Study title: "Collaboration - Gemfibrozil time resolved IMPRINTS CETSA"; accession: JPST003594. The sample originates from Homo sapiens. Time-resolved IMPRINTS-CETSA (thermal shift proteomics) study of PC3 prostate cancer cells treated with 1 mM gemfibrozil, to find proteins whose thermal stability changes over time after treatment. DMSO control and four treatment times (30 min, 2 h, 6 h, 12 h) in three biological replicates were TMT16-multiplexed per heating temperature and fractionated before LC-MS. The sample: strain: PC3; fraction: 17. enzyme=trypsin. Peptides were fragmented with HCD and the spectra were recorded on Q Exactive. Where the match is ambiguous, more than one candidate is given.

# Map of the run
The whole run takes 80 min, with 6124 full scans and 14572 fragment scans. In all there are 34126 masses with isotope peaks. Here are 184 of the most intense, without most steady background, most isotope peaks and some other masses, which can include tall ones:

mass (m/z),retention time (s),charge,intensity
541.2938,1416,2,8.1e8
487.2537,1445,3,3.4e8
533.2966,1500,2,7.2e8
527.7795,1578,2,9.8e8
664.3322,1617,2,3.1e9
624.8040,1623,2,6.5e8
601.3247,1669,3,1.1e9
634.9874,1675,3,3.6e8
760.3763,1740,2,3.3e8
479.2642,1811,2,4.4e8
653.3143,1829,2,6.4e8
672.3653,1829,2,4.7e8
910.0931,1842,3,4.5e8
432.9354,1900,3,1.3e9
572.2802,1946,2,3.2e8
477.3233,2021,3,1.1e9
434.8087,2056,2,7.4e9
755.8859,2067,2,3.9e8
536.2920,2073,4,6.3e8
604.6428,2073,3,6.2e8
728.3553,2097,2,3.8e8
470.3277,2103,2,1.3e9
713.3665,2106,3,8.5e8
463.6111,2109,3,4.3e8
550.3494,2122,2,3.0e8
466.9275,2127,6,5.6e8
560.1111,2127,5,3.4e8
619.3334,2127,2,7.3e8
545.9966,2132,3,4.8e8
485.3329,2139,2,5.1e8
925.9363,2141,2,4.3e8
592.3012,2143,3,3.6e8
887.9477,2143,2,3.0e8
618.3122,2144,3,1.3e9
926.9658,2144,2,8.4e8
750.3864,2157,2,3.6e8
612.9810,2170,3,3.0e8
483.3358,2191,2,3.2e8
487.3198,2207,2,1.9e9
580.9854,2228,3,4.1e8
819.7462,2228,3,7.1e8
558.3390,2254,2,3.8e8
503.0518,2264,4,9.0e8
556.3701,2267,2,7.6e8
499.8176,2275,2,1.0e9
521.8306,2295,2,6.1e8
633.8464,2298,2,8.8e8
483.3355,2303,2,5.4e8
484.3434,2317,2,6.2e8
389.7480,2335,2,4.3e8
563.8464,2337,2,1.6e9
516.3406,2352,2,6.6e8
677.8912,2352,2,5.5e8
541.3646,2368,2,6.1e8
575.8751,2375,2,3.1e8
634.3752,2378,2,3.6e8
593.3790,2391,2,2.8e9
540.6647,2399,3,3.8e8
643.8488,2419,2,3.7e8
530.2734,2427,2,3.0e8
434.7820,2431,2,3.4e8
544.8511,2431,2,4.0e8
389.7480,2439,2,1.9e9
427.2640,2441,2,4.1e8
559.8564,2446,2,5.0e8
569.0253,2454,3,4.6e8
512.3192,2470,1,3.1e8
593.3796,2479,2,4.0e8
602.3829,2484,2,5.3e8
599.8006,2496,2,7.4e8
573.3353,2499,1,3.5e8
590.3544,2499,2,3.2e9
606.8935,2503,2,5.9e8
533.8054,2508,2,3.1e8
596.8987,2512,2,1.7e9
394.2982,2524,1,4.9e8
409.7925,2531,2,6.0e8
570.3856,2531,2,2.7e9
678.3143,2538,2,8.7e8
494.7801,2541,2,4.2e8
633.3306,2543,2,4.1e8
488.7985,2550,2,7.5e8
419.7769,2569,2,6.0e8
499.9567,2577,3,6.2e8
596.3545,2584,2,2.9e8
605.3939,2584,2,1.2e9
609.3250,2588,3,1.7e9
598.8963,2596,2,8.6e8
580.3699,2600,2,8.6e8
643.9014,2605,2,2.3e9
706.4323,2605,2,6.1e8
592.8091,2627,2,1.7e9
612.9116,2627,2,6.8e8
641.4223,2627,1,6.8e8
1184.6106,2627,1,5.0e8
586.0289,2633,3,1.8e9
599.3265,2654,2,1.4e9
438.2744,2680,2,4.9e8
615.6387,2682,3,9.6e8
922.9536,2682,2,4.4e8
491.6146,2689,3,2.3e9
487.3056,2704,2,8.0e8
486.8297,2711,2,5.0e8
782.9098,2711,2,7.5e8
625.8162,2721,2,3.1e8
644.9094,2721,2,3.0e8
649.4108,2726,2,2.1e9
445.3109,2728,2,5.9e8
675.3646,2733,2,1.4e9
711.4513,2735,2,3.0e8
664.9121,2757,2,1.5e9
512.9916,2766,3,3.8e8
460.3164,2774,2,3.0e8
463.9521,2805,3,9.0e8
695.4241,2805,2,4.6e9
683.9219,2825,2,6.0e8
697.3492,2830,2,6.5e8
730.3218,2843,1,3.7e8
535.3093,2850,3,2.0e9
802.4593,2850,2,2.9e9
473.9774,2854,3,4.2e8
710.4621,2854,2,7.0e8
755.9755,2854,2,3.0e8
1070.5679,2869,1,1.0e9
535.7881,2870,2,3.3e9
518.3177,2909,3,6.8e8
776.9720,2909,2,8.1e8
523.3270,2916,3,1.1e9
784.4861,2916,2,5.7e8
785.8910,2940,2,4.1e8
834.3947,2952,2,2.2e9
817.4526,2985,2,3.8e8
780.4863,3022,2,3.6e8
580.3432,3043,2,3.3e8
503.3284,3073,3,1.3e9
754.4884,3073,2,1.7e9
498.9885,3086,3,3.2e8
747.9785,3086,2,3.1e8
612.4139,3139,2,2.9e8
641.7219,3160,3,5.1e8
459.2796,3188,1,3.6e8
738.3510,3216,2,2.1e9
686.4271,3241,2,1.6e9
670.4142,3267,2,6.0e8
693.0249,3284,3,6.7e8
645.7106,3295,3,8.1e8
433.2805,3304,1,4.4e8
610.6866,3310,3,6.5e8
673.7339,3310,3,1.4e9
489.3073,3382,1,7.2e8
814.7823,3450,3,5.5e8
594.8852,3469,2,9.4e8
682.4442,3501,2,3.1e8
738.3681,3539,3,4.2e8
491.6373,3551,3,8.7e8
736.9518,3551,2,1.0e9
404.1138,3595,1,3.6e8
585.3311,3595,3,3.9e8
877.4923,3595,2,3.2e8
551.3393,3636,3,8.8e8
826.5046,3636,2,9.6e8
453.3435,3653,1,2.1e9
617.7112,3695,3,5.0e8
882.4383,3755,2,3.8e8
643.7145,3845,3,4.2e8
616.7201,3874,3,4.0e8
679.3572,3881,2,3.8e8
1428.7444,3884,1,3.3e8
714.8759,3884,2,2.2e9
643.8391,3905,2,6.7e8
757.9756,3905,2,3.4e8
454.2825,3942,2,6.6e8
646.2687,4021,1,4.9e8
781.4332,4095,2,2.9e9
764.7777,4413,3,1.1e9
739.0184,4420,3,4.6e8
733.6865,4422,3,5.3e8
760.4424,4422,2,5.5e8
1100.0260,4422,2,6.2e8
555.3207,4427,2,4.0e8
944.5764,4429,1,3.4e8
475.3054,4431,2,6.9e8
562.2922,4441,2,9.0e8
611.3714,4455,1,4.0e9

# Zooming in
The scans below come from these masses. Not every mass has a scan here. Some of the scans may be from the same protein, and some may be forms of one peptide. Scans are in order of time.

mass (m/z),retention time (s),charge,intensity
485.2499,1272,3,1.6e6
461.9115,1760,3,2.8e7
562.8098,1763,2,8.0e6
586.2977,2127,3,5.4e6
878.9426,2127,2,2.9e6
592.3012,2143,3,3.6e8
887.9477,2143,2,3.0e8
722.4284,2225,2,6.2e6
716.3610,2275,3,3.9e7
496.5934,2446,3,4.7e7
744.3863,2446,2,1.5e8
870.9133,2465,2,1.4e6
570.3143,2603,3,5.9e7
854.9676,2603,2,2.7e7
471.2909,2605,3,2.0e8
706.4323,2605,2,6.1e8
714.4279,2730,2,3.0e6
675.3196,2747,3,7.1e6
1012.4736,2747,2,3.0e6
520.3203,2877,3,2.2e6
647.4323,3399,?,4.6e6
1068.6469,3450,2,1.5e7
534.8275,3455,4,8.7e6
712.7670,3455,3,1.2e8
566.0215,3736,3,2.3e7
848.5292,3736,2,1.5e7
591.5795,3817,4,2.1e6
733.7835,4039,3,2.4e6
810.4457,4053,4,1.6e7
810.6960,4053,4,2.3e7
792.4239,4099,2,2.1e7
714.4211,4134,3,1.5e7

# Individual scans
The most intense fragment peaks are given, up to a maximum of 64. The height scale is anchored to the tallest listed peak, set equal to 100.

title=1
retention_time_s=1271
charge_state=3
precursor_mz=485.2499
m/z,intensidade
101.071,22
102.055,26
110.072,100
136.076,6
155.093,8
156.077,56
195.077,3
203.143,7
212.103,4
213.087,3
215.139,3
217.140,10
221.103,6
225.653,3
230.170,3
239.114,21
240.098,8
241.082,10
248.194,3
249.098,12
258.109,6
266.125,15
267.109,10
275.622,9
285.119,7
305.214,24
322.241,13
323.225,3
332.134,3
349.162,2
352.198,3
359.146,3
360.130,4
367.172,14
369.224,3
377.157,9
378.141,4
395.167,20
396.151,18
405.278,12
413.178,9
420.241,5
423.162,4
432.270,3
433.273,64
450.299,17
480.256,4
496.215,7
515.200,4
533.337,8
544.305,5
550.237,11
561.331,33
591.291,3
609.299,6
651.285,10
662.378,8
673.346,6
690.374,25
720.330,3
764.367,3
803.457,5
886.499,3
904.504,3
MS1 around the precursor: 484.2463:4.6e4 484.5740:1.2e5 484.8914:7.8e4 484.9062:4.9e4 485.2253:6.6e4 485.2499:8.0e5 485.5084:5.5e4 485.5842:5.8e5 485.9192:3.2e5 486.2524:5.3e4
Top candidate: [+304.2071]-QQELTHQEH, probability 99%
Assignments:
* 156.077 = y1
* 285.119 = y2
* 413.178 = y3
* 550.237 = y4
* 275.622 = y4^2
* 651.285 = y5
* 764.367 = y6
* 433.273 = b1
* 561.331 = b2
* 690.374 = b3
* 803.457 = b4
* 904.504 = b5
* 267.109 = y2-18
* 395.167 = y3-18
* 396.151 = y3-17
* 544.305 = b2-17
* 673.346 = b3-17
* 886.499 = b5-18
* 405.278 = a1
* 533.337 = a2
* 662.378 = a3
* 215.139 = LT internal
* 221.103 = TH-18 internal
* 239.114 = TH internal
* 240.098 = QE-18 internal
* 258.109 = QE internal
* 266.125 = HQ internal
* 349.162 = THQ-18 internal
* 352.198 = LTH internal
* 367.172 = THQ internal
* 480.256 = LTHQ internal
* 496.215 = THQE internal
* 101.071 = Q immonium
* 102.055 = E immonium
* 110.072 = H immonium
* 305.214 = intact tag

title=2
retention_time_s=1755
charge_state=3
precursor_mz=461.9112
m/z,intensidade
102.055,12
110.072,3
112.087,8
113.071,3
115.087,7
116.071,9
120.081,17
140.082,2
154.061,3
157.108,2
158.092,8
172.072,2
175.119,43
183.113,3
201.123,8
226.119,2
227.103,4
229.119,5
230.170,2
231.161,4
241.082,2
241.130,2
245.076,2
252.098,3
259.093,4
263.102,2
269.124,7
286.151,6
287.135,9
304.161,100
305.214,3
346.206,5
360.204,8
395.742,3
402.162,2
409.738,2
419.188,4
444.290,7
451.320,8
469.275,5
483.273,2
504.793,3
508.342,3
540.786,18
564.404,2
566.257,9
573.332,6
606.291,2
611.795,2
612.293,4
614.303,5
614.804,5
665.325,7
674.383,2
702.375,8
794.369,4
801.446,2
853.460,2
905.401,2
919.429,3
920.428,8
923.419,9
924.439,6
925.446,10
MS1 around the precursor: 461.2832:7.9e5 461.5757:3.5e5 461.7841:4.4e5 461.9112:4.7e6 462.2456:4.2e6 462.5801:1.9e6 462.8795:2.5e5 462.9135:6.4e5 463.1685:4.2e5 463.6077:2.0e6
Top candidate: [+304.2071]-REEVFDER, probability 99%
Assignments:
* 175.119 = y1
* 304.161 = y2
* 419.188 = y3
* 566.257 = y4
* 665.325 = y5
* 794.369 = y6
* 231.161 = b1^2
* 360.204 = b3^2
* 409.738 = b4^2
* 483.273 = b5^2
* 540.786 = b6^2
* 157.108 = y1-18
* 158.092 = y1-17
* 286.151 = y2-18
* 287.135 = y2-17
* 402.162 = y3-17
* 905.401 = y7-18
* 573.332 = b2-17
* 702.375 = b3-17
* 801.446 = b4-17
* 201.123 = EV-28 internal
* 229.119 = EV internal
* 241.082 = EE-18 internal
* 245.076 = DE internal
* 259.093 = EE internal
* 263.102 = FD internal
* 102.055 = E immonium
* 112.087 = R-17 immonium
* 120.081 = F immonium
* 305.214 = intact tag

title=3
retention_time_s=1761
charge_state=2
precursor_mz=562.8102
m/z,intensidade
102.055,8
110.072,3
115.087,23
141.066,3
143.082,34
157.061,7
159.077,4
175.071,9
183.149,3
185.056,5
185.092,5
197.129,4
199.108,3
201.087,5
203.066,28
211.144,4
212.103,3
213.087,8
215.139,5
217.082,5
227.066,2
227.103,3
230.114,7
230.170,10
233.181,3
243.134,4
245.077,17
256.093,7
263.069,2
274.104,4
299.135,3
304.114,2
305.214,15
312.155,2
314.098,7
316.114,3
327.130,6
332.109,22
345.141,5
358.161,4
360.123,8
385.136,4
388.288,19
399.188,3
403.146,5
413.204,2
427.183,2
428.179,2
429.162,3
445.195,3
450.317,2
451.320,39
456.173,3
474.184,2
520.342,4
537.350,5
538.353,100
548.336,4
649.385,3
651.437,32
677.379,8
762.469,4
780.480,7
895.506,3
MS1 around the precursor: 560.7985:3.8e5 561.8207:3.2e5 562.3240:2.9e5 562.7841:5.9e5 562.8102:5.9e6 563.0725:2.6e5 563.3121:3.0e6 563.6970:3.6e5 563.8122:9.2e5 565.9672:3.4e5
Top candidate: AASDELSK[+304.2071], probability 99%
Assignments:
* 451.320 = y1
* 538.353 = y2
* 651.437 = y3
* 780.480 = y4
* 895.506 = y5
* 143.082 = b2
* 230.114 = b3
* 345.141 = b4
* 474.184 = b5
* 520.342 = y2-18
* 762.469 = y4-18
* 212.103 = b3-18
* 327.130 = b4-18
* 456.173 = b5-18
* 115.087 = a2
* 141.066 = AS-18 internal
* 159.077 = AS internal
* 175.071 = SD-28 internal
* 185.056 = SD-18 internal
* 203.066 = SD internal
* 215.139 = EL-28 internal
* 217.082 = DE-28 internal
* 227.066 = DE-18 internal
* 243.134 = EL internal
* 245.077 = DE internal
* 256.093 = ASD-18 internal
* 274.104 = ASD internal
* 314.098 = SDE-18 internal
* 332.109 = SDE internal
* 358.161 = DEL internal
* 403.146 = ASDE internal
* 445.195 = SDEL internal
* 102.055 = E immonium
* 305.214 = intact tag

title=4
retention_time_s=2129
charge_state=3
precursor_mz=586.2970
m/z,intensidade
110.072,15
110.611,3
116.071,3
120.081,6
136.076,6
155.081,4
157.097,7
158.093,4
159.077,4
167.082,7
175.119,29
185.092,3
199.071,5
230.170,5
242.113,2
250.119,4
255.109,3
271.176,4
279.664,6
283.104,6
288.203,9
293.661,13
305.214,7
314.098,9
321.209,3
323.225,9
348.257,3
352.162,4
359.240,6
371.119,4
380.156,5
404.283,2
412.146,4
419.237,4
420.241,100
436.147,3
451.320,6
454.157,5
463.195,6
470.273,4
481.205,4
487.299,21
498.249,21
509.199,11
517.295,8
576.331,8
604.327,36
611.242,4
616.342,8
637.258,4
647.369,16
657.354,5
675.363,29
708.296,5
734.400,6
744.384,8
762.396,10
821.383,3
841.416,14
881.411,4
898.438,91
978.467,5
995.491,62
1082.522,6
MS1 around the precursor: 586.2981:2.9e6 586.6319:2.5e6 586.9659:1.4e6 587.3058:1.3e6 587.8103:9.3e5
Top candidate: [+304.2071]-DPSASPGD[-18.0106]AGEQAIR, probability 85%
Assignments:
* 175.119 = y1
* 288.203 = y2
* 359.240 = y3
* 487.299 = y4
* 616.342 = y5
* 841.416 = y8
* 898.438 = y9
* 995.491 = y10
* 498.249 = y10^2
* 1082.522 = y11
* 420.241 = b1
* 517.295 = b2
* 604.327 = b3
* 675.363 = b4
* 762.396 = b5
* 158.093 = y1-17
* 271.176 = y2-17
* 470.273 = y4-17
* 881.411 = y9-17
* 978.467 = y10-17
* 657.354 = b4-18
* 744.384 = b5-18
* 576.331 = a3
* 647.369 = a4
* 734.400 = a5
* 155.081 = PG internal
* 157.097 = PS-28 internal
* 159.077 = SA internal
* 167.082 = PS-18 internal
* 185.092 = PS internal
* 242.113 = SPG internal
* 283.104 = GD[-18.0106]AG internal
* 380.156 = PGD[-18.0106]AG internal
* 509.199 = PGD[-18.0106]AGE internal
* 305.214 = intact tag

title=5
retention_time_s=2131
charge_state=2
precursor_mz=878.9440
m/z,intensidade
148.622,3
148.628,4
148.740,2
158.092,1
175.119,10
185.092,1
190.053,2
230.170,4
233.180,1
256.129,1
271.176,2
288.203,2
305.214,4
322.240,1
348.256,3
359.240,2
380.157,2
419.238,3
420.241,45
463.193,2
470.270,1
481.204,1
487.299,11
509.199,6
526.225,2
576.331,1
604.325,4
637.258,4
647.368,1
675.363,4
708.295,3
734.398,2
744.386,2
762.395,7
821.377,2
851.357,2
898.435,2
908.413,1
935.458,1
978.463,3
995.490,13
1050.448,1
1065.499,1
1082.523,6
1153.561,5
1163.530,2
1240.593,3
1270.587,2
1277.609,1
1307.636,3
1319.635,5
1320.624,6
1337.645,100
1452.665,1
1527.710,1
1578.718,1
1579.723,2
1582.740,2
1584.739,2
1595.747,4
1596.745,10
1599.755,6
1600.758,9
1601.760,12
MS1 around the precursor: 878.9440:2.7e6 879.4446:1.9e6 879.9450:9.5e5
The same neutral mass as scan 4, at another charge and at about the same time. Recurring here: that scan's b5, y1, y2, y3, y4, y9, y10 and y11.
Top candidate: [+304.2071]-DPSASPGD[-18.0106]AGEQAIR, probability 55% or [+304.2071]-DPSASPGDAGE[-18.0106]QAIR, probability 25%
Same sequence; the site is what is uncertain.
Assignments, assuming the first:
* 175.119 = y1
* 288.203 = y2
* 359.240 = y3
* 487.299 = y4
* 898.435 = y9
* 995.490 = y10
* 1082.523 = y11
* 1153.561 = y12
* 1240.593 = y13
* 1337.645 = y14
* 420.241 = b1
* 604.325 = b3
* 675.363 = b4
* 762.395 = b5
* 1270.587 = b11
* 158.092 = y1-17
* 271.176 = y2-17
* 470.270 = y4-17
* 978.463 = y10-17
* 1065.499 = y11-17
* 1319.635 = y14-18
* 1320.624 = y14-17
* 1452.665 = b13-17
* 576.331 = a3
* 647.368 = a4
* 734.398 = a5
* 185.092 = PS internal
* 256.129 = PSA internal
* 380.157 = PGD[-18.0106]AG internal
* 509.199 = PGD[-18.0106]AGE internal
* 305.214 = intact tag

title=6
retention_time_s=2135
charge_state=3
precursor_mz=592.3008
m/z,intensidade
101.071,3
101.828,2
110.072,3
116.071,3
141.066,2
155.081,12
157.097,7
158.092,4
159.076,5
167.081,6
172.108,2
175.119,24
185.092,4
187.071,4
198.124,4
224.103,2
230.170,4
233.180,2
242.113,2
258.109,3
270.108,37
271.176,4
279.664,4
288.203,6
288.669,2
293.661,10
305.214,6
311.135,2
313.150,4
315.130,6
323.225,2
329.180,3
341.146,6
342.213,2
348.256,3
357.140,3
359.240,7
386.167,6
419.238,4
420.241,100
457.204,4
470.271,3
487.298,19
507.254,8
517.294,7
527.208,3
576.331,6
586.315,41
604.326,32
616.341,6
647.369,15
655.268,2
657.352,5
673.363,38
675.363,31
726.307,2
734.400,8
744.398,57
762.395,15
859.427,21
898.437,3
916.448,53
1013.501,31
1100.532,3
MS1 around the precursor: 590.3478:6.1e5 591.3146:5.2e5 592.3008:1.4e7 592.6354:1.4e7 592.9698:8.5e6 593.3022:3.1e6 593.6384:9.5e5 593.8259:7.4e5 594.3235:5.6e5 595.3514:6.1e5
Relative to scan 4, the neutral mass is about 18.01 Da heavier. Recurring here: that scan's b3, b4, b5, y1, y2, y3, y4 and y5. Moved by the same mass, divided by the ion's charge: that scan's y8 to 859.427, y9 to 916.448, y10 to 1013.501, y10^2 to 507.254, y11 to 1100.532.
Top candidate: [+304.2071]-DPSASPGDAGEQAIR, probability 99%
Assignments:
* 175.119 = y1
* 288.203 = y2
* 359.240 = y3
* 487.298 = y4
* 616.341 = y5
* 673.363 = y6
* 744.398 = y7
* 859.427 = y8
* 916.448 = y9
* 1013.501 = y10
* 507.254 = y10^2
* 1100.532 = y11
* 420.241 = b1
* 517.294 = b2
* 604.326 = b3
* 675.363 = b4
* 762.395 = b5
* 158.092 = y1-17
* 271.176 = y2-17
* 342.213 = y3-17
* 470.271 = y4-17
* 898.437 = y9-18
* 586.315 = b3-18
* 657.352 = b4-18
* 576.331 = a3
* 647.369 = a4
* 734.400 = a5
* 141.066 = SA-18 internal
* 155.081 = PG internal
* 157.097 = PS-28 internal
* 159.076 = SA internal
* 167.081 = PS-18 internal
* 185.092 = PS internal
* 187.071 = DA internal
* 224.103 = SPG-18 internal
* 242.113 = SPG internal
* 258.109 = EQ internal
* 270.108 = PGD internal
* 313.150 = ASPG internal
* 315.130 = GEQ internal
* 341.146 = PGDA internal
* 357.140 = SPGD internal
* 386.167 = AGEQ internal
* 527.208 = PGDAGE internal
* 101.071 = Q immonium
* 305.214 = intact tag

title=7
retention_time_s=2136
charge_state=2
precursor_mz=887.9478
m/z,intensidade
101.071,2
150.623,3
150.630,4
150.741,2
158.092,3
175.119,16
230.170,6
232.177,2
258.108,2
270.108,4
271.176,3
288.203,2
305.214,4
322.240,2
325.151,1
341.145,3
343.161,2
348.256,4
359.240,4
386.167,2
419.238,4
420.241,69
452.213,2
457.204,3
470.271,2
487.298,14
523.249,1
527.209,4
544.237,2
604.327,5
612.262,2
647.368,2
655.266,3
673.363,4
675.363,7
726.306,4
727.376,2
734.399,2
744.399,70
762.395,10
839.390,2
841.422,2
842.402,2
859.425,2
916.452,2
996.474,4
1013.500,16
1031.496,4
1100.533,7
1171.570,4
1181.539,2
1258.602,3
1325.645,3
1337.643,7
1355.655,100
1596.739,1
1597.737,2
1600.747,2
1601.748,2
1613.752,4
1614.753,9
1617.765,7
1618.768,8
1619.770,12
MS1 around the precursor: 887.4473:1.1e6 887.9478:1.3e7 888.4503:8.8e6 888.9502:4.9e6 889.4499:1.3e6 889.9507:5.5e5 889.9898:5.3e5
Same neutral mass as scan 6, in a different charge state and at about the same time. The peaks in common include that scan's y2, y3, y4, y6, y7, y8, y10 and y11.
Top candidate: [+304.2071]-DPSASPGDAGEQAIR, probability 99%
Assignments:
* 175.119 = y1
* 288.203 = y2
* 359.240 = y3
* 487.298 = y4
* 673.363 = y6
* 744.399 = y7
* 859.425 = y8
* 1013.500 = y10
* 1100.533 = y11
* 1171.570 = y12
* 1258.602 = y13
* 1355.655 = y14
* 420.241 = b1
* 604.327 = b3
* 675.363 = b4
* 762.395 = b5
* 1031.496 = b8
* 158.092 = y1-17
* 271.176 = y2-17
* 470.271 = y4-17
* 727.376 = y7-17
* 842.402 = y8-17
* 996.474 = y10-17
* 1337.643 = y14-18
* 647.368 = a4
* 734.399 = a5
* 258.108 = EQ internal
* 270.108 = PGD internal
* 341.145 = PGDA internal
* 343.161 = PSAS internal
* 386.167 = AGEQ internal
* 527.209 = PGDAGE internal
* 101.071 = Q immonium
* 305.214 = intact tag

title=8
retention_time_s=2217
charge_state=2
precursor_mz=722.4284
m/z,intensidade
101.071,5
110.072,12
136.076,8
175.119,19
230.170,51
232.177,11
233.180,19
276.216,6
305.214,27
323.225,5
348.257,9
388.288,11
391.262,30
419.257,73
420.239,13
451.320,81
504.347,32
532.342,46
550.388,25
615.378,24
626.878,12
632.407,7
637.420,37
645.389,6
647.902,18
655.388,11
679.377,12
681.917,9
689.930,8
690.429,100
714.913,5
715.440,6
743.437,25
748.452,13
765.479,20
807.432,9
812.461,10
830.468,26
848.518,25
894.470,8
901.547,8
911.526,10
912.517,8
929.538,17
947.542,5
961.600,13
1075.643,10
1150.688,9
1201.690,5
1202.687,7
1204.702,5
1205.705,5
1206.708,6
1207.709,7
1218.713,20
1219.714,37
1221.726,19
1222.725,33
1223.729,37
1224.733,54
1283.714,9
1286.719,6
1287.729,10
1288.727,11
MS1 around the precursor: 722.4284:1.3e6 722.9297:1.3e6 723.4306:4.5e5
Top candidate: [+304.2071]-NLM[+15.9949]QSVK[+304.2071], probability 99%
Assignments:
* 451.320 = y1
* 550.388 = y2
* 637.420 = y3
* 765.479 = y4
* 912.517 = y5
* 419.257 = b1
* 532.342 = b2
* 679.377 = b3
* 807.432 = b4
* 894.470 = b5
* 748.452 = y4-17
* 848.518 = y5-64
* 961.600 = y6-64
* 615.378 = b3-64
* 743.437 = b4-64
* 830.468 = b5-64
* 929.538 = b6-64
* 391.262 = a1
* 504.347 = a2
* 690.429 = precursor-64^2
* 101.071 = Q immonium
* 305.214 = intact tag

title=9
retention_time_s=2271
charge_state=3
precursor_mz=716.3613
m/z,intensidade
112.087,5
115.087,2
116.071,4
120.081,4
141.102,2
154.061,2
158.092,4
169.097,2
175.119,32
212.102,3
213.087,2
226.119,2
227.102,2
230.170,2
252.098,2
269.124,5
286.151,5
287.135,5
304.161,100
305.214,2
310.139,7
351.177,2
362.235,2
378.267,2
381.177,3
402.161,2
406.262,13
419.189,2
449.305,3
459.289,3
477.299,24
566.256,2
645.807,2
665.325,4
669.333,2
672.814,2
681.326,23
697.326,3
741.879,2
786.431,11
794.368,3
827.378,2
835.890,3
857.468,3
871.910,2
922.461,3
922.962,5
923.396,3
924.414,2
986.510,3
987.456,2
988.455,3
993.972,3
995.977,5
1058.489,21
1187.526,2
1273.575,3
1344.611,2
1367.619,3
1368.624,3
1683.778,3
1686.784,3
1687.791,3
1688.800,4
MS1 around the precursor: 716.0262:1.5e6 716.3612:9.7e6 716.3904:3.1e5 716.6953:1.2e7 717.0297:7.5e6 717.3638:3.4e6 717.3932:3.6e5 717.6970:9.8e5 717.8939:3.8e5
Relative to scan 2, this peptide measures about 763.35 Da heavier. Shared peaks include scan 2's y1, y2, y3, y4, y5 and y6. Moved by the same mass, divided by the ion's charge: that scan's b3^2 to 741.879 (b11^2 here), b6^2 to 922.461 (b14^2 here).
Top candidate: [+304.2071]-TAPPDAPNREEVFDER, probability 99%
Assignments:
* 175.119 = y1
* 304.161 = y2
* 419.189 = y3
* 566.256 = y4
* 665.325 = y5
* 794.368 = y6
* 645.807 = y10^2
* 681.326 = y11^2
* 835.890 = y14^2
* 406.262 = b1
* 477.299 = b2
* 786.431 = b5
* 857.468 = b6
* 741.879 = b11^2
* 922.461 = b14^2
* 158.092 = y1-17
* 286.151 = y2-18
* 287.135 = y2-17
* 402.161 = y3-17
* 1273.575 = y10-17
* 1344.611 = y11-17
* 672.814 = y11-17^2
* 827.378 = y14-17^2
* 459.289 = b2-18
* 378.267 = a1
* 449.305 = a2
* 141.102 = AP-28 internal
* 169.097 = AP internal
* 212.102 = PN internal
* 213.087 = PD internal
* 310.139 = PPD internal
* 381.177 = APPD internal
* 112.087 = R-17 immonium
* 120.081 = F immonium
* 305.214 = intact tag
* 922.962 = b14^2+i

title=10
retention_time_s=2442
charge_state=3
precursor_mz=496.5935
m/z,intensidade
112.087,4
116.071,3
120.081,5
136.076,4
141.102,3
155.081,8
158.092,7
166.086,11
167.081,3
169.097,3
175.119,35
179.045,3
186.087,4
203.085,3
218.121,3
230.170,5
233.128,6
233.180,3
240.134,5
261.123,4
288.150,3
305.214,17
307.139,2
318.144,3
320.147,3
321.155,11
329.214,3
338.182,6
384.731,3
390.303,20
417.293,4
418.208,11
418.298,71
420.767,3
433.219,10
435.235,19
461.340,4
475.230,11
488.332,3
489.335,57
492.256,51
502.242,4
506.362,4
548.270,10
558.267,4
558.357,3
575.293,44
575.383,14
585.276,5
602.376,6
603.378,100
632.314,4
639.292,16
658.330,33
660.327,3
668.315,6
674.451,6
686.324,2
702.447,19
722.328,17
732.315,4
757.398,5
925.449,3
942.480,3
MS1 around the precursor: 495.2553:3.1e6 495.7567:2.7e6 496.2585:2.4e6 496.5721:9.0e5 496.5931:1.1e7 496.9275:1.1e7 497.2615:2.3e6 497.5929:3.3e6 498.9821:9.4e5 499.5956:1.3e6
Top candidate: [+304.2071]-LANVM[+15.9949]M[+15.9949]GPYR, probability 99%
Assignments:
* 175.119 = y1
* 338.182 = y2
* 435.235 = y3
* 218.121 = y3^2
* 492.256 = y4
* 639.292 = y5
* 320.147 = y5^2
* 418.298 = b1
* 489.335 = b2
* 603.378 = b3
* 702.447 = b4
* 158.092 = y1-17
* 321.155 = y2-17
* 418.208 = y3-17
* 475.230 = y4-17
* 575.293 = y5-64
* 288.150 = y5-64^2
* 722.328 = y6-64
* 390.303 = a1
* 461.340 = a2
* 575.383 = a3
* 674.451 = a4
* 155.081 = GP internal
* 186.087 = AN internal
* 233.128 = PY-28 internal
* 261.123 = PY internal
* 318.144 = GPY internal
* 112.087 = R-17 immonium
* 136.076 = Y immonium
* 305.214 = intact tag

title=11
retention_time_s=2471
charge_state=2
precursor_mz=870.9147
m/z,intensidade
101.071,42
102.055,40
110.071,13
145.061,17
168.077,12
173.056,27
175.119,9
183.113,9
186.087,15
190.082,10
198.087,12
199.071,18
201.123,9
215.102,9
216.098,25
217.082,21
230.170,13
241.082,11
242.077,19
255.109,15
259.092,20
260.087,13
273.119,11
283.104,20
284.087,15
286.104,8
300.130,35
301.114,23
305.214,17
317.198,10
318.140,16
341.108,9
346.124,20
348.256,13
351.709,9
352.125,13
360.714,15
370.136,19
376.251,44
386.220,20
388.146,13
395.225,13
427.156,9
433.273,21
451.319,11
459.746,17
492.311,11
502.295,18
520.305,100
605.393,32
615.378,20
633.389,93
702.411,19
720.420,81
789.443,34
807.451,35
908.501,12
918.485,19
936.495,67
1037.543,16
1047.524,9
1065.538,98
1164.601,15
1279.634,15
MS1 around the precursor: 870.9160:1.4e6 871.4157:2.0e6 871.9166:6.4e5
Top candidate: [+304.2071]-AGSISSEEVDGSQGN, probability 99%
Assignments:
* 190.082 = y2
* 318.140 = y3
* 376.251 = b1
* 433.273 = b2
* 520.305 = b3
* 633.389 = b4
* 720.420 = b5
* 807.451 = b6
* 936.495 = b7
* 1065.538 = b8
* 1164.601 = b9
* 1279.634 = b10
* 173.056 = y2-17
* 300.130 = y3-18
* 301.114 = y3-17
* 388.146 = y4-17
* 502.295 = b3-18
* 615.378 = b4-18
* 702.411 = b5-18
* 789.443 = b6-18
* 918.485 = b7-18
* 1047.524 = b8-18
* 348.256 = a1
* 492.311 = a3
* 605.393 = a4
* 908.501 = a7
* 1037.543 = a8
* 145.061 = GS internal
* 183.113 = SI-18 internal
* 186.087 = QG internal
* 198.087 = SQ-18 internal
* 199.071 = SE-18 internal
* 201.123 = SI internal
* 215.102 = VD internal
* 216.098 = SQ internal
* 217.082 = SE internal
* 241.082 = EE-18 internal
* 242.077 = DGS-18 internal
* 255.109 = GSQ-18 internal
* 259.092 = EE internal
* 260.087 = DGS internal
* 273.119 = GSQ internal
* 346.124 = SEE internal
* 101.071 = Q immonium
* 102.055 = E immonium
* 305.214 = intact tag

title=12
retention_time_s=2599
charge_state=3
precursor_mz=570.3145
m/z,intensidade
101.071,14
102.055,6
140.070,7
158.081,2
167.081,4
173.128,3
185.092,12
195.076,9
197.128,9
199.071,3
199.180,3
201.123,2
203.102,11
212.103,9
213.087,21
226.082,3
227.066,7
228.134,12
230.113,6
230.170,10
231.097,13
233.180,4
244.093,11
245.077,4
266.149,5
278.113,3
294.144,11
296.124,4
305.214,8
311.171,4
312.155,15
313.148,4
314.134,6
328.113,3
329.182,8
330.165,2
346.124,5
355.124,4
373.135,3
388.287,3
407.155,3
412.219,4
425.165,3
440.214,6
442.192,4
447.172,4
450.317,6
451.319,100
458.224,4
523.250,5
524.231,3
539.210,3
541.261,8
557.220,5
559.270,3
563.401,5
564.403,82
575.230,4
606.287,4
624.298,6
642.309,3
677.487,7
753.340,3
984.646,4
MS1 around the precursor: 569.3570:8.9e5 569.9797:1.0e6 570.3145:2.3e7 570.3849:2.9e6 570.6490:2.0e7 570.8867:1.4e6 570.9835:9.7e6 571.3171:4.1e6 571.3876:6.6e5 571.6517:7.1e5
Top candidate: ETVQTTEDQILK[+304.2071], probability 99%
Assignments:
* 451.319 = y1
* 564.403 = y2
* 677.487 = y3
* 231.097 = b2
* 330.165 = b3
* 458.224 = b4
* 559.270 = b5
* 213.087 = b2-18
* 312.155 = b3-18
* 440.214 = b4-18
* 541.261 = b5-18
* 642.309 = b6-18
* 102.055 = a1
* 203.102 = a2
* 173.128 = TV-28 internal
* 201.123 = TV internal
* 212.103 = QT-18 internal
* 227.066 = ED-18 internal
* 228.134 = VQ internal
* 230.113 = QT internal
* 244.093 = DQ internal
* 245.077 = ED internal
* 311.171 = TVQ-18 internal
* 328.113 = TED-18 internal
* 329.182 = TVQ internal
* 346.124 = TED internal
* 355.124 = EDQ-18 internal
* 373.135 = EDQ internal
* 447.172 = TTED internal
* 101.071 = Q immonium
* 305.214 = intact tag

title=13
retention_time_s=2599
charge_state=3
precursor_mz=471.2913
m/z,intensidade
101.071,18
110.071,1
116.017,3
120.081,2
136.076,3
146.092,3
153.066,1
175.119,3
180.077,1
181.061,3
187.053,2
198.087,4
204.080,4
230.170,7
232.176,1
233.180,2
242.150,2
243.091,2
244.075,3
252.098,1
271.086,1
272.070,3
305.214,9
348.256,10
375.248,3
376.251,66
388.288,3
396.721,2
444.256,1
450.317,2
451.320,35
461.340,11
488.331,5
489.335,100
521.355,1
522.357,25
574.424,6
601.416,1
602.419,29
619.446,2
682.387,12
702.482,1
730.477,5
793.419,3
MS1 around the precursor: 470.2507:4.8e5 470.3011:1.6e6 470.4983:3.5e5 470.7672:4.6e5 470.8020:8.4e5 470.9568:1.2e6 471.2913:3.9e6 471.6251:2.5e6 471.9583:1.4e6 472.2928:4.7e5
Top candidate: [+304.2071]-ALIQC[+57.0215]AK[+304.2071], probability 99%
Assignments:
* 451.320 = y1
* 522.357 = y2
* 682.387 = y3
* 376.251 = b1
* 489.335 = b2
* 602.419 = b3
* 730.477 = b4
* 793.419 = y4-17
* 348.256 = a1
* 461.340 = a2
* 574.424 = a3
* 702.482 = a4
* 242.150 = IQ internal
* 101.071 = Q immonium
* 305.214 = intact tag

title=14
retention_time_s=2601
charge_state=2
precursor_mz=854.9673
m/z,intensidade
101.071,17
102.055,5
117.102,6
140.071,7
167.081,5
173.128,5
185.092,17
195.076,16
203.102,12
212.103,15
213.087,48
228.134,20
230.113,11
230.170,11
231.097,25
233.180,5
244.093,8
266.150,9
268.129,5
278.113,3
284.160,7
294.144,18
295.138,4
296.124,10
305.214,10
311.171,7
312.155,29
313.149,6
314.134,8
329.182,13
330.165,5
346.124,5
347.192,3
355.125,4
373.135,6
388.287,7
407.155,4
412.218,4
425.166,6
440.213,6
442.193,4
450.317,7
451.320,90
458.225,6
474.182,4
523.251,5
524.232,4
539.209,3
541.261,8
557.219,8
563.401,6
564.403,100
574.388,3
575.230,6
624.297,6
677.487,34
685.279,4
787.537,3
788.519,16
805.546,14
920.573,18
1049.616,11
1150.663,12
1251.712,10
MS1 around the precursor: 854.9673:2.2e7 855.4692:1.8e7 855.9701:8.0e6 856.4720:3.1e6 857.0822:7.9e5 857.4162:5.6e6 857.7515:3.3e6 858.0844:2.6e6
The same neutral mass as scan 12, in a different charge state and at about the same time. Recurring here: scan 12's b2, b3, b4, y1, y2 and y3.
Top candidate: ETVQTTEDQILK[+304.2071], probability 99%
Assignments:
* 451.320 = y1
* 564.403 = y2
* 677.487 = y3
* 805.546 = y4
* 920.573 = y5
* 1049.616 = y6
* 1150.663 = y7
* 1251.712 = y8
* 231.097 = b2
* 330.165 = b3
* 458.225 = b4
* 787.537 = y4-18
* 788.519 = y4-17
* 213.087 = b2-18
* 312.155 = b3-18
* 440.213 = b4-18
* 541.261 = b5-18
* 102.055 = a1
* 203.102 = a2
* 212.103 = QT-18 internal
* 228.134 = VQ internal
* 230.113 = QT internal
* 244.093 = DQ internal
* 311.171 = TVQ-18 internal
* 329.182 = TVQ internal
* 346.124 = TED internal
* 355.125 = EDQ-18 internal
* 373.135 = EDQ internal
* 474.182 = TEDQ internal
* 101.071 = Q immonium
* 305.214 = intact tag

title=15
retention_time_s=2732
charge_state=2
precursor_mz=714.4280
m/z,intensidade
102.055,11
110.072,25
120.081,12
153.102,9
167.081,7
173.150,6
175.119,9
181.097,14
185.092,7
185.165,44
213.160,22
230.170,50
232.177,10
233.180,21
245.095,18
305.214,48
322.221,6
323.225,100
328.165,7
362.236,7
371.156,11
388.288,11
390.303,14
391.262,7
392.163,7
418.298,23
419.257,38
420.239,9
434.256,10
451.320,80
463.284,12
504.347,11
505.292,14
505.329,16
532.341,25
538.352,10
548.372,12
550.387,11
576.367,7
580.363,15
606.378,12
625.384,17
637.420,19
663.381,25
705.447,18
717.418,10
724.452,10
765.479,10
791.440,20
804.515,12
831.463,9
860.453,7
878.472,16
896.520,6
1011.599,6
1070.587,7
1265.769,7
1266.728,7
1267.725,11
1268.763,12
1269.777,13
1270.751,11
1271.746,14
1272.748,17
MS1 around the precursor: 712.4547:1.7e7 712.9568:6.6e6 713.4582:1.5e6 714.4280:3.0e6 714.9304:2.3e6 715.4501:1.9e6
Relative to scan 8, this peptide measures about 16.00 Da lighter. Shared peaks include scan 8's b1, b2, y1, y2, y3 and y4. Moved by the same mass: that scan's b3 to 663.381, b4 to 791.440, b5 to 878.472, y5 to 896.520.
Top candidate: [+304.2071]-NLMQSVK[+304.2071], probability 99%
Assignments:
* 451.320 = y1
* 550.387 = y2
* 637.420 = y3
* 765.479 = y4
* 896.520 = y5
* 419.257 = b1
* 532.341 = b2
* 663.381 = b3
* 791.440 = b4
* 878.472 = b5
* 860.453 = b5-18
* 391.262 = a1
* 504.347 = a2
* 305.214 = intact tag

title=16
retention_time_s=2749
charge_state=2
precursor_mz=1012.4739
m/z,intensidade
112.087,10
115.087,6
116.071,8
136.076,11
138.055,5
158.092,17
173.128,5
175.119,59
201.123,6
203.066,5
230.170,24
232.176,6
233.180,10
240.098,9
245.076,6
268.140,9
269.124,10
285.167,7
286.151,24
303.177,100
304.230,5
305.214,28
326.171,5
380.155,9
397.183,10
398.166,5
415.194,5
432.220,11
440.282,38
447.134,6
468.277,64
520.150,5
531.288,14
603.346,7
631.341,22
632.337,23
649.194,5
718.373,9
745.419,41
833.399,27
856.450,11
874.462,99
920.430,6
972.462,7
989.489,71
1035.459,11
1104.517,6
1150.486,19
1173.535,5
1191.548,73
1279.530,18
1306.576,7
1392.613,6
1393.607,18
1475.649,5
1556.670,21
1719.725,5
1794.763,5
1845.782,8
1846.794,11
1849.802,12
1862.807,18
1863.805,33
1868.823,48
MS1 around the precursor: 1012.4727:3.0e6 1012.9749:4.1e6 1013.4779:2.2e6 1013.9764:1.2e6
Top candidate: [+304.2071]-YYSDSDDELTVEQR, probability 99%
Assignments:
* 175.119 = y1
* 303.177 = y2
* 432.220 = y3
* 531.288 = y4
* 632.337 = y5
* 745.419 = y6
* 874.462 = y7
* 989.489 = y8
* 1104.517 = y9
* 1191.548 = y10
* 1306.576 = y11
* 1393.607 = y12
* 1556.670 = y13
* 468.277 = b1
* 631.341 = b2
* 718.373 = b3
* 833.399 = b4
* 920.430 = b5
* 1035.459 = b6
* 1150.486 = b7
* 1279.530 = b8
* 1392.613 = b9
* 158.092 = y1-17
* 285.167 = y2-18
* 286.151 = y2-17
* 415.194 = y3-17
* 856.450 = y7-18
* 972.462 = y8-17
* 1173.535 = y10-18
* 1475.649 = b10-18
* 440.282 = a1
* 603.346 = a2
* 173.128 = TV-28 internal
* 201.123 = TV internal
* 203.066 = SD internal
* 245.076 = DE internal
* 447.134 = SDDE internal
* 112.087 = R-17 immonium
* 136.076 = Y immonium
* 305.214 = intact tag

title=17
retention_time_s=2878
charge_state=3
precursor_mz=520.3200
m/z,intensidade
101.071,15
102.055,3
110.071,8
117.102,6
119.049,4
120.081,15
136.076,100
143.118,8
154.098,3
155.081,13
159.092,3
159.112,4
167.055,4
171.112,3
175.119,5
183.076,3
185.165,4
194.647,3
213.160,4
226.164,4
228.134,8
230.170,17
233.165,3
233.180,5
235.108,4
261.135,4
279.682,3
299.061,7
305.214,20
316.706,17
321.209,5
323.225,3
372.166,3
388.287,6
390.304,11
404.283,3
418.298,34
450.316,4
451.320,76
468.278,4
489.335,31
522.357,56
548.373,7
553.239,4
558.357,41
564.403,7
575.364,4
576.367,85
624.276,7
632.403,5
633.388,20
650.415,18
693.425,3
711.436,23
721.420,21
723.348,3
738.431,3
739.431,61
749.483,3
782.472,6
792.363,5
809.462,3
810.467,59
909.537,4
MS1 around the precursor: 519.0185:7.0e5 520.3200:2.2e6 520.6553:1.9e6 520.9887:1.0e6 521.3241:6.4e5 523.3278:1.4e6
Top candidate: [+304.2071]-LASYAVQAK[+304.2071], probability 99%
Assignments:
* 451.320 = y1
* 226.164 = y1^2
* 522.357 = y2
* 650.415 = y3
* 749.483 = y4
* 418.298 = b1
* 489.335 = b2
* 576.367 = b3
* 739.431 = b4
* 810.467 = b5
* 909.537 = b6
* 632.403 = y3-18
* 633.388 = y3-17
* 558.357 = b3-18
* 721.420 = b4-18
* 390.304 = a1
* 548.373 = a3
* 711.436 = a4
* 782.472 = a5
* 143.118 = AV-28 internal
* 171.112 = AV internal
* 228.134 = VQ internal
* 235.108 = YA internal
* 101.071 = Q immonium
* 136.076 = Y immonium
* 305.214 = intact tag

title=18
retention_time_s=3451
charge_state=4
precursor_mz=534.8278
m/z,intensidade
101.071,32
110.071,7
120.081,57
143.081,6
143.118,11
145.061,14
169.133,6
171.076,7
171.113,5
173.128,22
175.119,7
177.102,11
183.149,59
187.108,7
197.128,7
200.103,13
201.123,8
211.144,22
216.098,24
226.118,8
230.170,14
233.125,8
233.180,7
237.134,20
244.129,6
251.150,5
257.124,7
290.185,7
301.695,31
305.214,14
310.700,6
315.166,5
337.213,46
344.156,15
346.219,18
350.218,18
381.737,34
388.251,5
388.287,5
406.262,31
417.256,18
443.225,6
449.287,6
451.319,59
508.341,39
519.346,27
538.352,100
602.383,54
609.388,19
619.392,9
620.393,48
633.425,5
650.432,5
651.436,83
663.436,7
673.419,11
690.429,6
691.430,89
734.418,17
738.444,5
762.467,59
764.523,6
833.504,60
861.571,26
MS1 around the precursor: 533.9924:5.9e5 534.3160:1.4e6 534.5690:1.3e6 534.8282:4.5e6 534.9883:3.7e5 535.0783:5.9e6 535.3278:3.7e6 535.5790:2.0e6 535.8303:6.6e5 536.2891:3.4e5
Top candidate: [+304.2071]-TLTAAAVSGAQPILSK[+304.2071], probability 99%
Assignments:
* 451.319 = y1
* 538.352 = y2
* 651.436 = y3
* 764.523 = y4
* 861.571 = y5
* 406.262 = b1
* 519.346 = b2
* 620.393 = b3
* 691.430 = b4
* 762.467 = b5
* 833.504 = b6
* 633.425 = y3-18
* 602.383 = b3-18
* 673.419 = b4-18
* 663.436 = a4
* 143.081 = AA internal
* 143.118 = AV-28 internal
* 145.061 = SG internal
* 171.113 = AV internal
* 173.128 = LS-28 internal
* 183.149 = PI-28 internal
* 187.108 = VS internal
* 200.103 = AQ internal
* 201.123 = LS internal
* 211.144 = PI internal
* 216.098 = SGA internal
* 226.118 = QP internal
* 244.129 = TAA internal
* 257.124 = GAQ internal
* 315.166 = TAAA internal
* 344.156 = SGAQ internal
* 101.071 = Q immonium
* 305.214 = intact tag

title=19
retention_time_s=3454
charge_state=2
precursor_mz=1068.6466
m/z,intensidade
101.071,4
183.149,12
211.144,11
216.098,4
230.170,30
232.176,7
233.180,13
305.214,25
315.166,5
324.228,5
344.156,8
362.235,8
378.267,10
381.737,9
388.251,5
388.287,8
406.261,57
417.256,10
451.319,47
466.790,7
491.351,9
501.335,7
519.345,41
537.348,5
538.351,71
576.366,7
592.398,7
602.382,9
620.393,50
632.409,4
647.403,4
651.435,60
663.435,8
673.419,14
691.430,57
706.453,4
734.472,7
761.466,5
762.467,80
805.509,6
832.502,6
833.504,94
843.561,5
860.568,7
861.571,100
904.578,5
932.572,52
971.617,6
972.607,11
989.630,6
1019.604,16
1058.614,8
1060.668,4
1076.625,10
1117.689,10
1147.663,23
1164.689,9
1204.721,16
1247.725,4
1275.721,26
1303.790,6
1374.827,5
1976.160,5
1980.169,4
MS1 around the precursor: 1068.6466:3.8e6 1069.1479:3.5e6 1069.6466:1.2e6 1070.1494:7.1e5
The same neutral mass as scan 18, in a different charge state and at about the same time. The peaks in common include that scan's b3, b4, b5, b6, y1, y2, y3 and y5.
Top candidate: [+304.2071]-TLTAAAVSGAQPILSK[+304.2071], probability 99%
Assignments:
* 451.319 = y1
* 538.351 = y2
* 651.435 = y3
* 861.571 = y5
* 989.630 = y6
* 1060.668 = y7
* 1117.689 = y8
* 1204.721 = y9
* 1303.790 = y10
* 1374.827 = y11
* 406.261 = b1
* 519.345 = b2
* 620.393 = b3
* 691.430 = b4
* 762.467 = b5
* 833.504 = b6
* 932.572 = b7
* 1019.604 = b8
* 1076.625 = b9
* 1147.663 = b10
* 1275.721 = b11
* 843.561 = y5-18
* 971.617 = y6-18
* 972.607 = y6-17
* 501.335 = b2-18
* 602.382 = b3-18
* 673.419 = b4-18
* 1058.614 = b9-18
* 378.267 = a1
* 491.351 = a2
* 592.398 = a3
* 663.435 = a4
* 734.472 = a5
* 805.509 = a6
* 904.578 = a7
* 1247.725 = a11
* 183.149 = PI-28 internal
* 211.144 = PI internal
* 216.098 = SGA internal
* 315.166 = TAAA internal
* 324.228 = PIL internal
* 344.156 = SGAQ internal
* 101.071 = Q immonium
* 305.214 = intact tag

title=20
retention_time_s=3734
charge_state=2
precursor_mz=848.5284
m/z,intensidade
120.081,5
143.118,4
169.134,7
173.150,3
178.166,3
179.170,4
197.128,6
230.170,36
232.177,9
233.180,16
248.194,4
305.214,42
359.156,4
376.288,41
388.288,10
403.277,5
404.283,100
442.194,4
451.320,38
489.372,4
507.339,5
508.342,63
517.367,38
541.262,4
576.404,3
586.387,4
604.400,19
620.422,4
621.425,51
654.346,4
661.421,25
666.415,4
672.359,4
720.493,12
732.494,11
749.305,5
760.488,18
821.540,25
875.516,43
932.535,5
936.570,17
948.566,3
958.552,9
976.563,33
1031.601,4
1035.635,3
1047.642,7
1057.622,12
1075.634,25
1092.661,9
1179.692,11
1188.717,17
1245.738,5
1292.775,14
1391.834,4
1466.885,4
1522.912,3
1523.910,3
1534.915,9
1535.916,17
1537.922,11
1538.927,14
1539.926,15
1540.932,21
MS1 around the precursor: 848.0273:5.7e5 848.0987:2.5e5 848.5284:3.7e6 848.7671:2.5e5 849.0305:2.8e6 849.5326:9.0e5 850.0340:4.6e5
Top candidate: [+304.2071]-VLSGVDTVLGK[+304.2071], probability 99%
Assignments:
* 451.320 = y1
* 508.342 = y2
* 621.425 = y3
* 720.493 = y4
* 821.540 = y5
* 936.570 = y6
* 1035.635 = y7
* 1092.661 = y8
* 1179.692 = y9
* 1292.775 = y10
* 404.283 = b1
* 517.367 = b2
* 604.400 = b3
* 661.421 = b4
* 760.488 = b5
* 875.516 = b6
* 976.563 = b7
* 1075.634 = b8
* 1188.717 = b9
* 1245.738 = b10
* 586.387 = b3-18
* 958.552 = b7-18
* 1057.622 = b8-18
* 376.288 = a1
* 489.372 = a2
* 576.404 = a3
* 732.494 = a5
* 948.566 = a7
* 1047.642 = a8
* 359.156 = SGVD internal
* 305.214 = intact tag

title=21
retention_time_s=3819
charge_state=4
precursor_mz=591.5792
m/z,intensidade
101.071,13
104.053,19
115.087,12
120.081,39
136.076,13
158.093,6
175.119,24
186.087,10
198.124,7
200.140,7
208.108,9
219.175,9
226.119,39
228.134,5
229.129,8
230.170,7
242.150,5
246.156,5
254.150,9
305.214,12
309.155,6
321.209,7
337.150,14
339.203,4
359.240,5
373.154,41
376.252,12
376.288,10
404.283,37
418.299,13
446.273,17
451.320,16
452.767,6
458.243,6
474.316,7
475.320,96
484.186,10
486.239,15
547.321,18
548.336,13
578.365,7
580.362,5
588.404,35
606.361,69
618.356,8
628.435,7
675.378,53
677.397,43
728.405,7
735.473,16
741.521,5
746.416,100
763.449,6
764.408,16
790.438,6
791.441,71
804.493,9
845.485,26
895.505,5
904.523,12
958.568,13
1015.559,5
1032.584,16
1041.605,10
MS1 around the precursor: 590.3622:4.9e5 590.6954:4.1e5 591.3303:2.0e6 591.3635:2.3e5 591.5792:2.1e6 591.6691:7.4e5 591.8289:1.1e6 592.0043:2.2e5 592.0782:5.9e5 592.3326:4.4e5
Top candidate: [+304.2071]-VAMANIQPQM[+15.9949]LVAGATSIAR via the M+1 peak, probability 98%
Assignments:
* 175.119 = y1
* 246.156 = y2
* 359.240 = y3
* 446.273 = y4
* 547.321 = y5
* 618.356 = y6
* 675.378 = y7
* 746.416 = y8
* 845.485 = y9
* 958.568 = y10
* 404.283 = b1
* 475.320 = b2
* 606.361 = b3
* 677.397 = b4
* 791.441 = b5
* 904.523 = b6
* 1032.584 = b7
* 158.093 = y1-17
* 229.129 = y2-17
* 728.405 = y8-18
* 1041.605 = y11-64
* 1015.559 = b7-17
* 376.288 = a1
* 578.365 = a3
* 763.449 = a5
* 186.087 = AN internal
* 198.124 = QP-28 internal
* 200.140 = NI-28 internal
* 226.119 = QP internal
* 228.134 = NI internal
* 242.150 = IQ internal
* 339.203 = IQP internal
* 373.154 = PQM[+15.9949] internal
* 486.239 = PQM[+15.9949]L internal
* 101.071 = Q immonium
* 104.053 = M immonium
* 305.214 = intact tag

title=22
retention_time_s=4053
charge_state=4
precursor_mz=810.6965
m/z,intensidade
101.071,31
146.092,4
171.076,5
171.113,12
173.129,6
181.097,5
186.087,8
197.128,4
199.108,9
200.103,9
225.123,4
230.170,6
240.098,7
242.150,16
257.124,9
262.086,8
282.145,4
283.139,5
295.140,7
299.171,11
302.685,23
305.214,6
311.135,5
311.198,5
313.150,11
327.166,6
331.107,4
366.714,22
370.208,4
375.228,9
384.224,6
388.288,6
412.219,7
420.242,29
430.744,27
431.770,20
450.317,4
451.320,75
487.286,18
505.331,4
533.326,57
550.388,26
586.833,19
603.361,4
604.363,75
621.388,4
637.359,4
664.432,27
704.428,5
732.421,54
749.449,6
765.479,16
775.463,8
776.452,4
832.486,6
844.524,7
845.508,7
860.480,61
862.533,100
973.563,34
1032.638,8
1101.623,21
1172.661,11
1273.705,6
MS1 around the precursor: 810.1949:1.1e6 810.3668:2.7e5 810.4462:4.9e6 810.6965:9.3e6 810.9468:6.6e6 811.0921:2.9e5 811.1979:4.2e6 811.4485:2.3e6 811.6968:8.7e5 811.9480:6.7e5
Top candidate: [+304.2071]-DIAQQLQATC[+57.0215]TSLGSSIQGLPTNVK[+304.2071] via the M+1 peak, probability 99%
Assignments:
* 451.320 = y1
* 550.388 = y2
* 664.432 = y3
* 765.479 = y4
* 862.533 = y5
* 431.770 = y5^2
* 1032.638 = y7
* 420.242 = b1
* 533.326 = b2
* 604.363 = b3
* 732.421 = b4
* 860.480 = b5
* 973.563 = b6
* 1101.623 = b7
* 1172.661 = b8
* 1273.705 = b9
* 844.524 = y5-18
* 845.508 = y5-17
* 505.331 = a2
* 704.428 = a4
* 832.486 = a5
* 171.113 = LG internal
* 181.097 = PT-18 internal
* 186.087 = QG internal
* 199.108 = PT internal
* 200.103 = AQ internal
* 242.150 = QL internal
* 257.124 = QQ internal
* 262.086 = TC[+57.0215] internal
* 295.140 = PTN-18 internal
* 299.171 = IQG internal
* 313.150 = PTN internal
* 370.208 = QQL internal
* 412.219 = PTNV internal
* 101.071 = Q immonium
* 305.214 = intact tag

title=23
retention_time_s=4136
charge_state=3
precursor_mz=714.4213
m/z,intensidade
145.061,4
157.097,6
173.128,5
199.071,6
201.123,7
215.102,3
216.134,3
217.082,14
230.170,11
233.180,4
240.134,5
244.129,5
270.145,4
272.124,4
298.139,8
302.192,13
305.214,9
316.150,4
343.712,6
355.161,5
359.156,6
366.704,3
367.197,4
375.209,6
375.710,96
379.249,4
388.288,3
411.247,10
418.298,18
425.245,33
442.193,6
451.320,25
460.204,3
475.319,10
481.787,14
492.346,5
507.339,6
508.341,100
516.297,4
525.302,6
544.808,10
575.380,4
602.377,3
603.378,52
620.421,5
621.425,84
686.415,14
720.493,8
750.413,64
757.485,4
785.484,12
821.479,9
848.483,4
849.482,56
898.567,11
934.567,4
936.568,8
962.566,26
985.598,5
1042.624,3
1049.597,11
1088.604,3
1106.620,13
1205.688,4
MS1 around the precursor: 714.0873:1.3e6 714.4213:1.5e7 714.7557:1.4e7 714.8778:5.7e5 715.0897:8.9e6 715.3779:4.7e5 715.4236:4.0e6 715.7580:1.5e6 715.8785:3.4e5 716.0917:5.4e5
Against scan 20, this peptide measures about 445.20 Da heavier. Recurring here: that scan's y1, y2, y3, y4 and y6. Moved by the same mass: scan 20's b1 to 849.482 (b5 here), b2 to 962.566 (b6 here), b3 to 1049.597 (b7 here), b4 to 1106.620 (b8 here), b5 to 1205.688 (b9 here).
Top candidate: [+304.2071]-LGQM[+15.9949]VLSGVDTVLGK[+304.2071], probability 99%
Assignments:
* 451.320 = y1
* 508.341 = y2
* 621.425 = y3
* 720.493 = y4
* 936.568 = y6
* 418.298 = b1
* 475.319 = b2
* 603.378 = b3
* 750.413 = b4
* 849.482 = b5
* 962.566 = b6
* 1049.597 = b7
* 1106.620 = b8
* 1205.688 = b9
* 686.415 = b4-64
* 785.484 = b5-64
* 898.567 = b6-64
* 985.598 = b7-64
* 1042.624 = b8-64
* 1088.604 = b8-18
* 575.380 = a3
* 934.567 = a6
* 145.061 = SG internal
* 157.097 = GV internal
* 173.128 = LS-28 internal
* 199.071 = DT-18 internal
* 201.123 = LS internal
* 215.102 = VD internal
* 217.082 = DT internal
* 244.129 = SGV internal
* 272.124 = GVD internal
* 298.139 = VDT-18 internal
* 316.150 = VDT internal
* 359.156 = SGVD internal
* 305.214 = intact tag

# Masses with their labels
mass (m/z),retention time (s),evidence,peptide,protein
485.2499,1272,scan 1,[+304.2071]-QQELTHQEH,VCL
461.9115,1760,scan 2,[+304.2071]-REEVFDER,VCL
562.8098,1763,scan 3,AASDELSK[+304.2071],VCL
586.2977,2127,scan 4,[+304.2071]-DPSASPGD[-18.0106]AGEQAIR,VCL
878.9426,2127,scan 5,[+304.2071]-DPSASPGD[-18.0106]AGEQAIR (uncertain),"VCL, if the peptide is right"
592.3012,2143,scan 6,[+304.2071]-DPSASPGDAGEQAIR,VCL
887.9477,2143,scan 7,[+304.2071]-DPSASPGDAGEQAIR,VCL
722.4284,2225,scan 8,[+304.2071]-NLM[+15.9949]QSVK[+304.2071],VCL
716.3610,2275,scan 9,[+304.2071]-TAPPDAPNREEVFDER,VCL
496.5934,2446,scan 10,[+304.2071]-LANVM[+15.9949]M[+15.9949]GPYR,VCL
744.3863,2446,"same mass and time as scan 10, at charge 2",[+304.2071]-LANVM[+15.9949]M[+15.9949]GPYR,VCL
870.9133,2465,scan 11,[+304.2071]-AGSISSEEVDGSQGN,BOD1L1
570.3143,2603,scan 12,ETVQTTEDQILK[+304.2071],VCL
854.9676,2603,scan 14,ETVQTTEDQILK[+304.2071],VCL
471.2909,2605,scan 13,[+304.2071]-ALIQC[+57.0215]AK[+304.2071],VCL
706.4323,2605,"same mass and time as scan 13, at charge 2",[+304.2071]-ALIQC[+57.0215]AK[+304.2071],VCL
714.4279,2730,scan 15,[+304.2071]-NLMQSVK[+304.2071],VCL
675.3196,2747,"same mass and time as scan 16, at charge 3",[+304.2071]-YYSDSDDELTVEQR,BOD1L1
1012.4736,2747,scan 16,[+304.2071]-YYSDSDDELTVEQR,BOD1L1
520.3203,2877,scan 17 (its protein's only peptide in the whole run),[+304.2071]-LASYAVQAK[+304.2071],RDX (or a close relative) (rests on one peptide)
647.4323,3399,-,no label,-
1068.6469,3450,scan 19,[+304.2071]-TLTAAAVSGAQPILSK[+304.2071],PLIN3
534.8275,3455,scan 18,[+304.2071]-TLTAAAVSGAQPILSK[+304.2071],PLIN3
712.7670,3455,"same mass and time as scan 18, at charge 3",[+304.2071]-TLTAAAVSGAQPILSK[+304.2071],PLIN3
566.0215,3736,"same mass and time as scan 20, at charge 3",[+304.2071]-VLSGVDTVLGK[+304.2071],PLIN3
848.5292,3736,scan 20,[+304.2071]-VLSGVDTVLGK[+304.2071],PLIN3
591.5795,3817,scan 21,[+304.2071]-VAMANIQPQM[+15.9949]LVAGATSIAR via the M+1 peak,VCL
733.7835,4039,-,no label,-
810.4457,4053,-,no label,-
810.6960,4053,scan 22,[+304.2071]-DIAQQLQATC[+57.0215]TSLGSSIQGLPTNVK[+304.2071] via the M+1 peak,PLIN3
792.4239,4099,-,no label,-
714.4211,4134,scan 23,[+304.2071]-LGQM[+15.9949]VLSGVDTVLGK[+304.2071],PLIN3

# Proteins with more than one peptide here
- Scans 1, 2, 3, 4, 6, 7, 8, 9, 10, 12, 13, 14, 15 and 21: 10 peptides of Vinculin (VCL, P18206). These scans cover residues 60-71, 179-187, 286-300, 529-538, 614-629, 739-758, 785-792, 1014-1020 and 1097-1103 of its 1134 residues. Scan 5 may belong here too.
- Scans 11 and 16: 2 peptides of Biorientation of chromosomes in cell division protein 1-like 1 (BOD1L1, Q8NFC6). These scans cover residues 480-493 and 1699-1713 of its 3051 residues.
- Scans 18, 19, 20, 22 and 23: 4 peptides of Perilipin-3 (PLIN3, O60664). These scans cover residues 69-84, 181-195 and 332-356 of its 434 residues.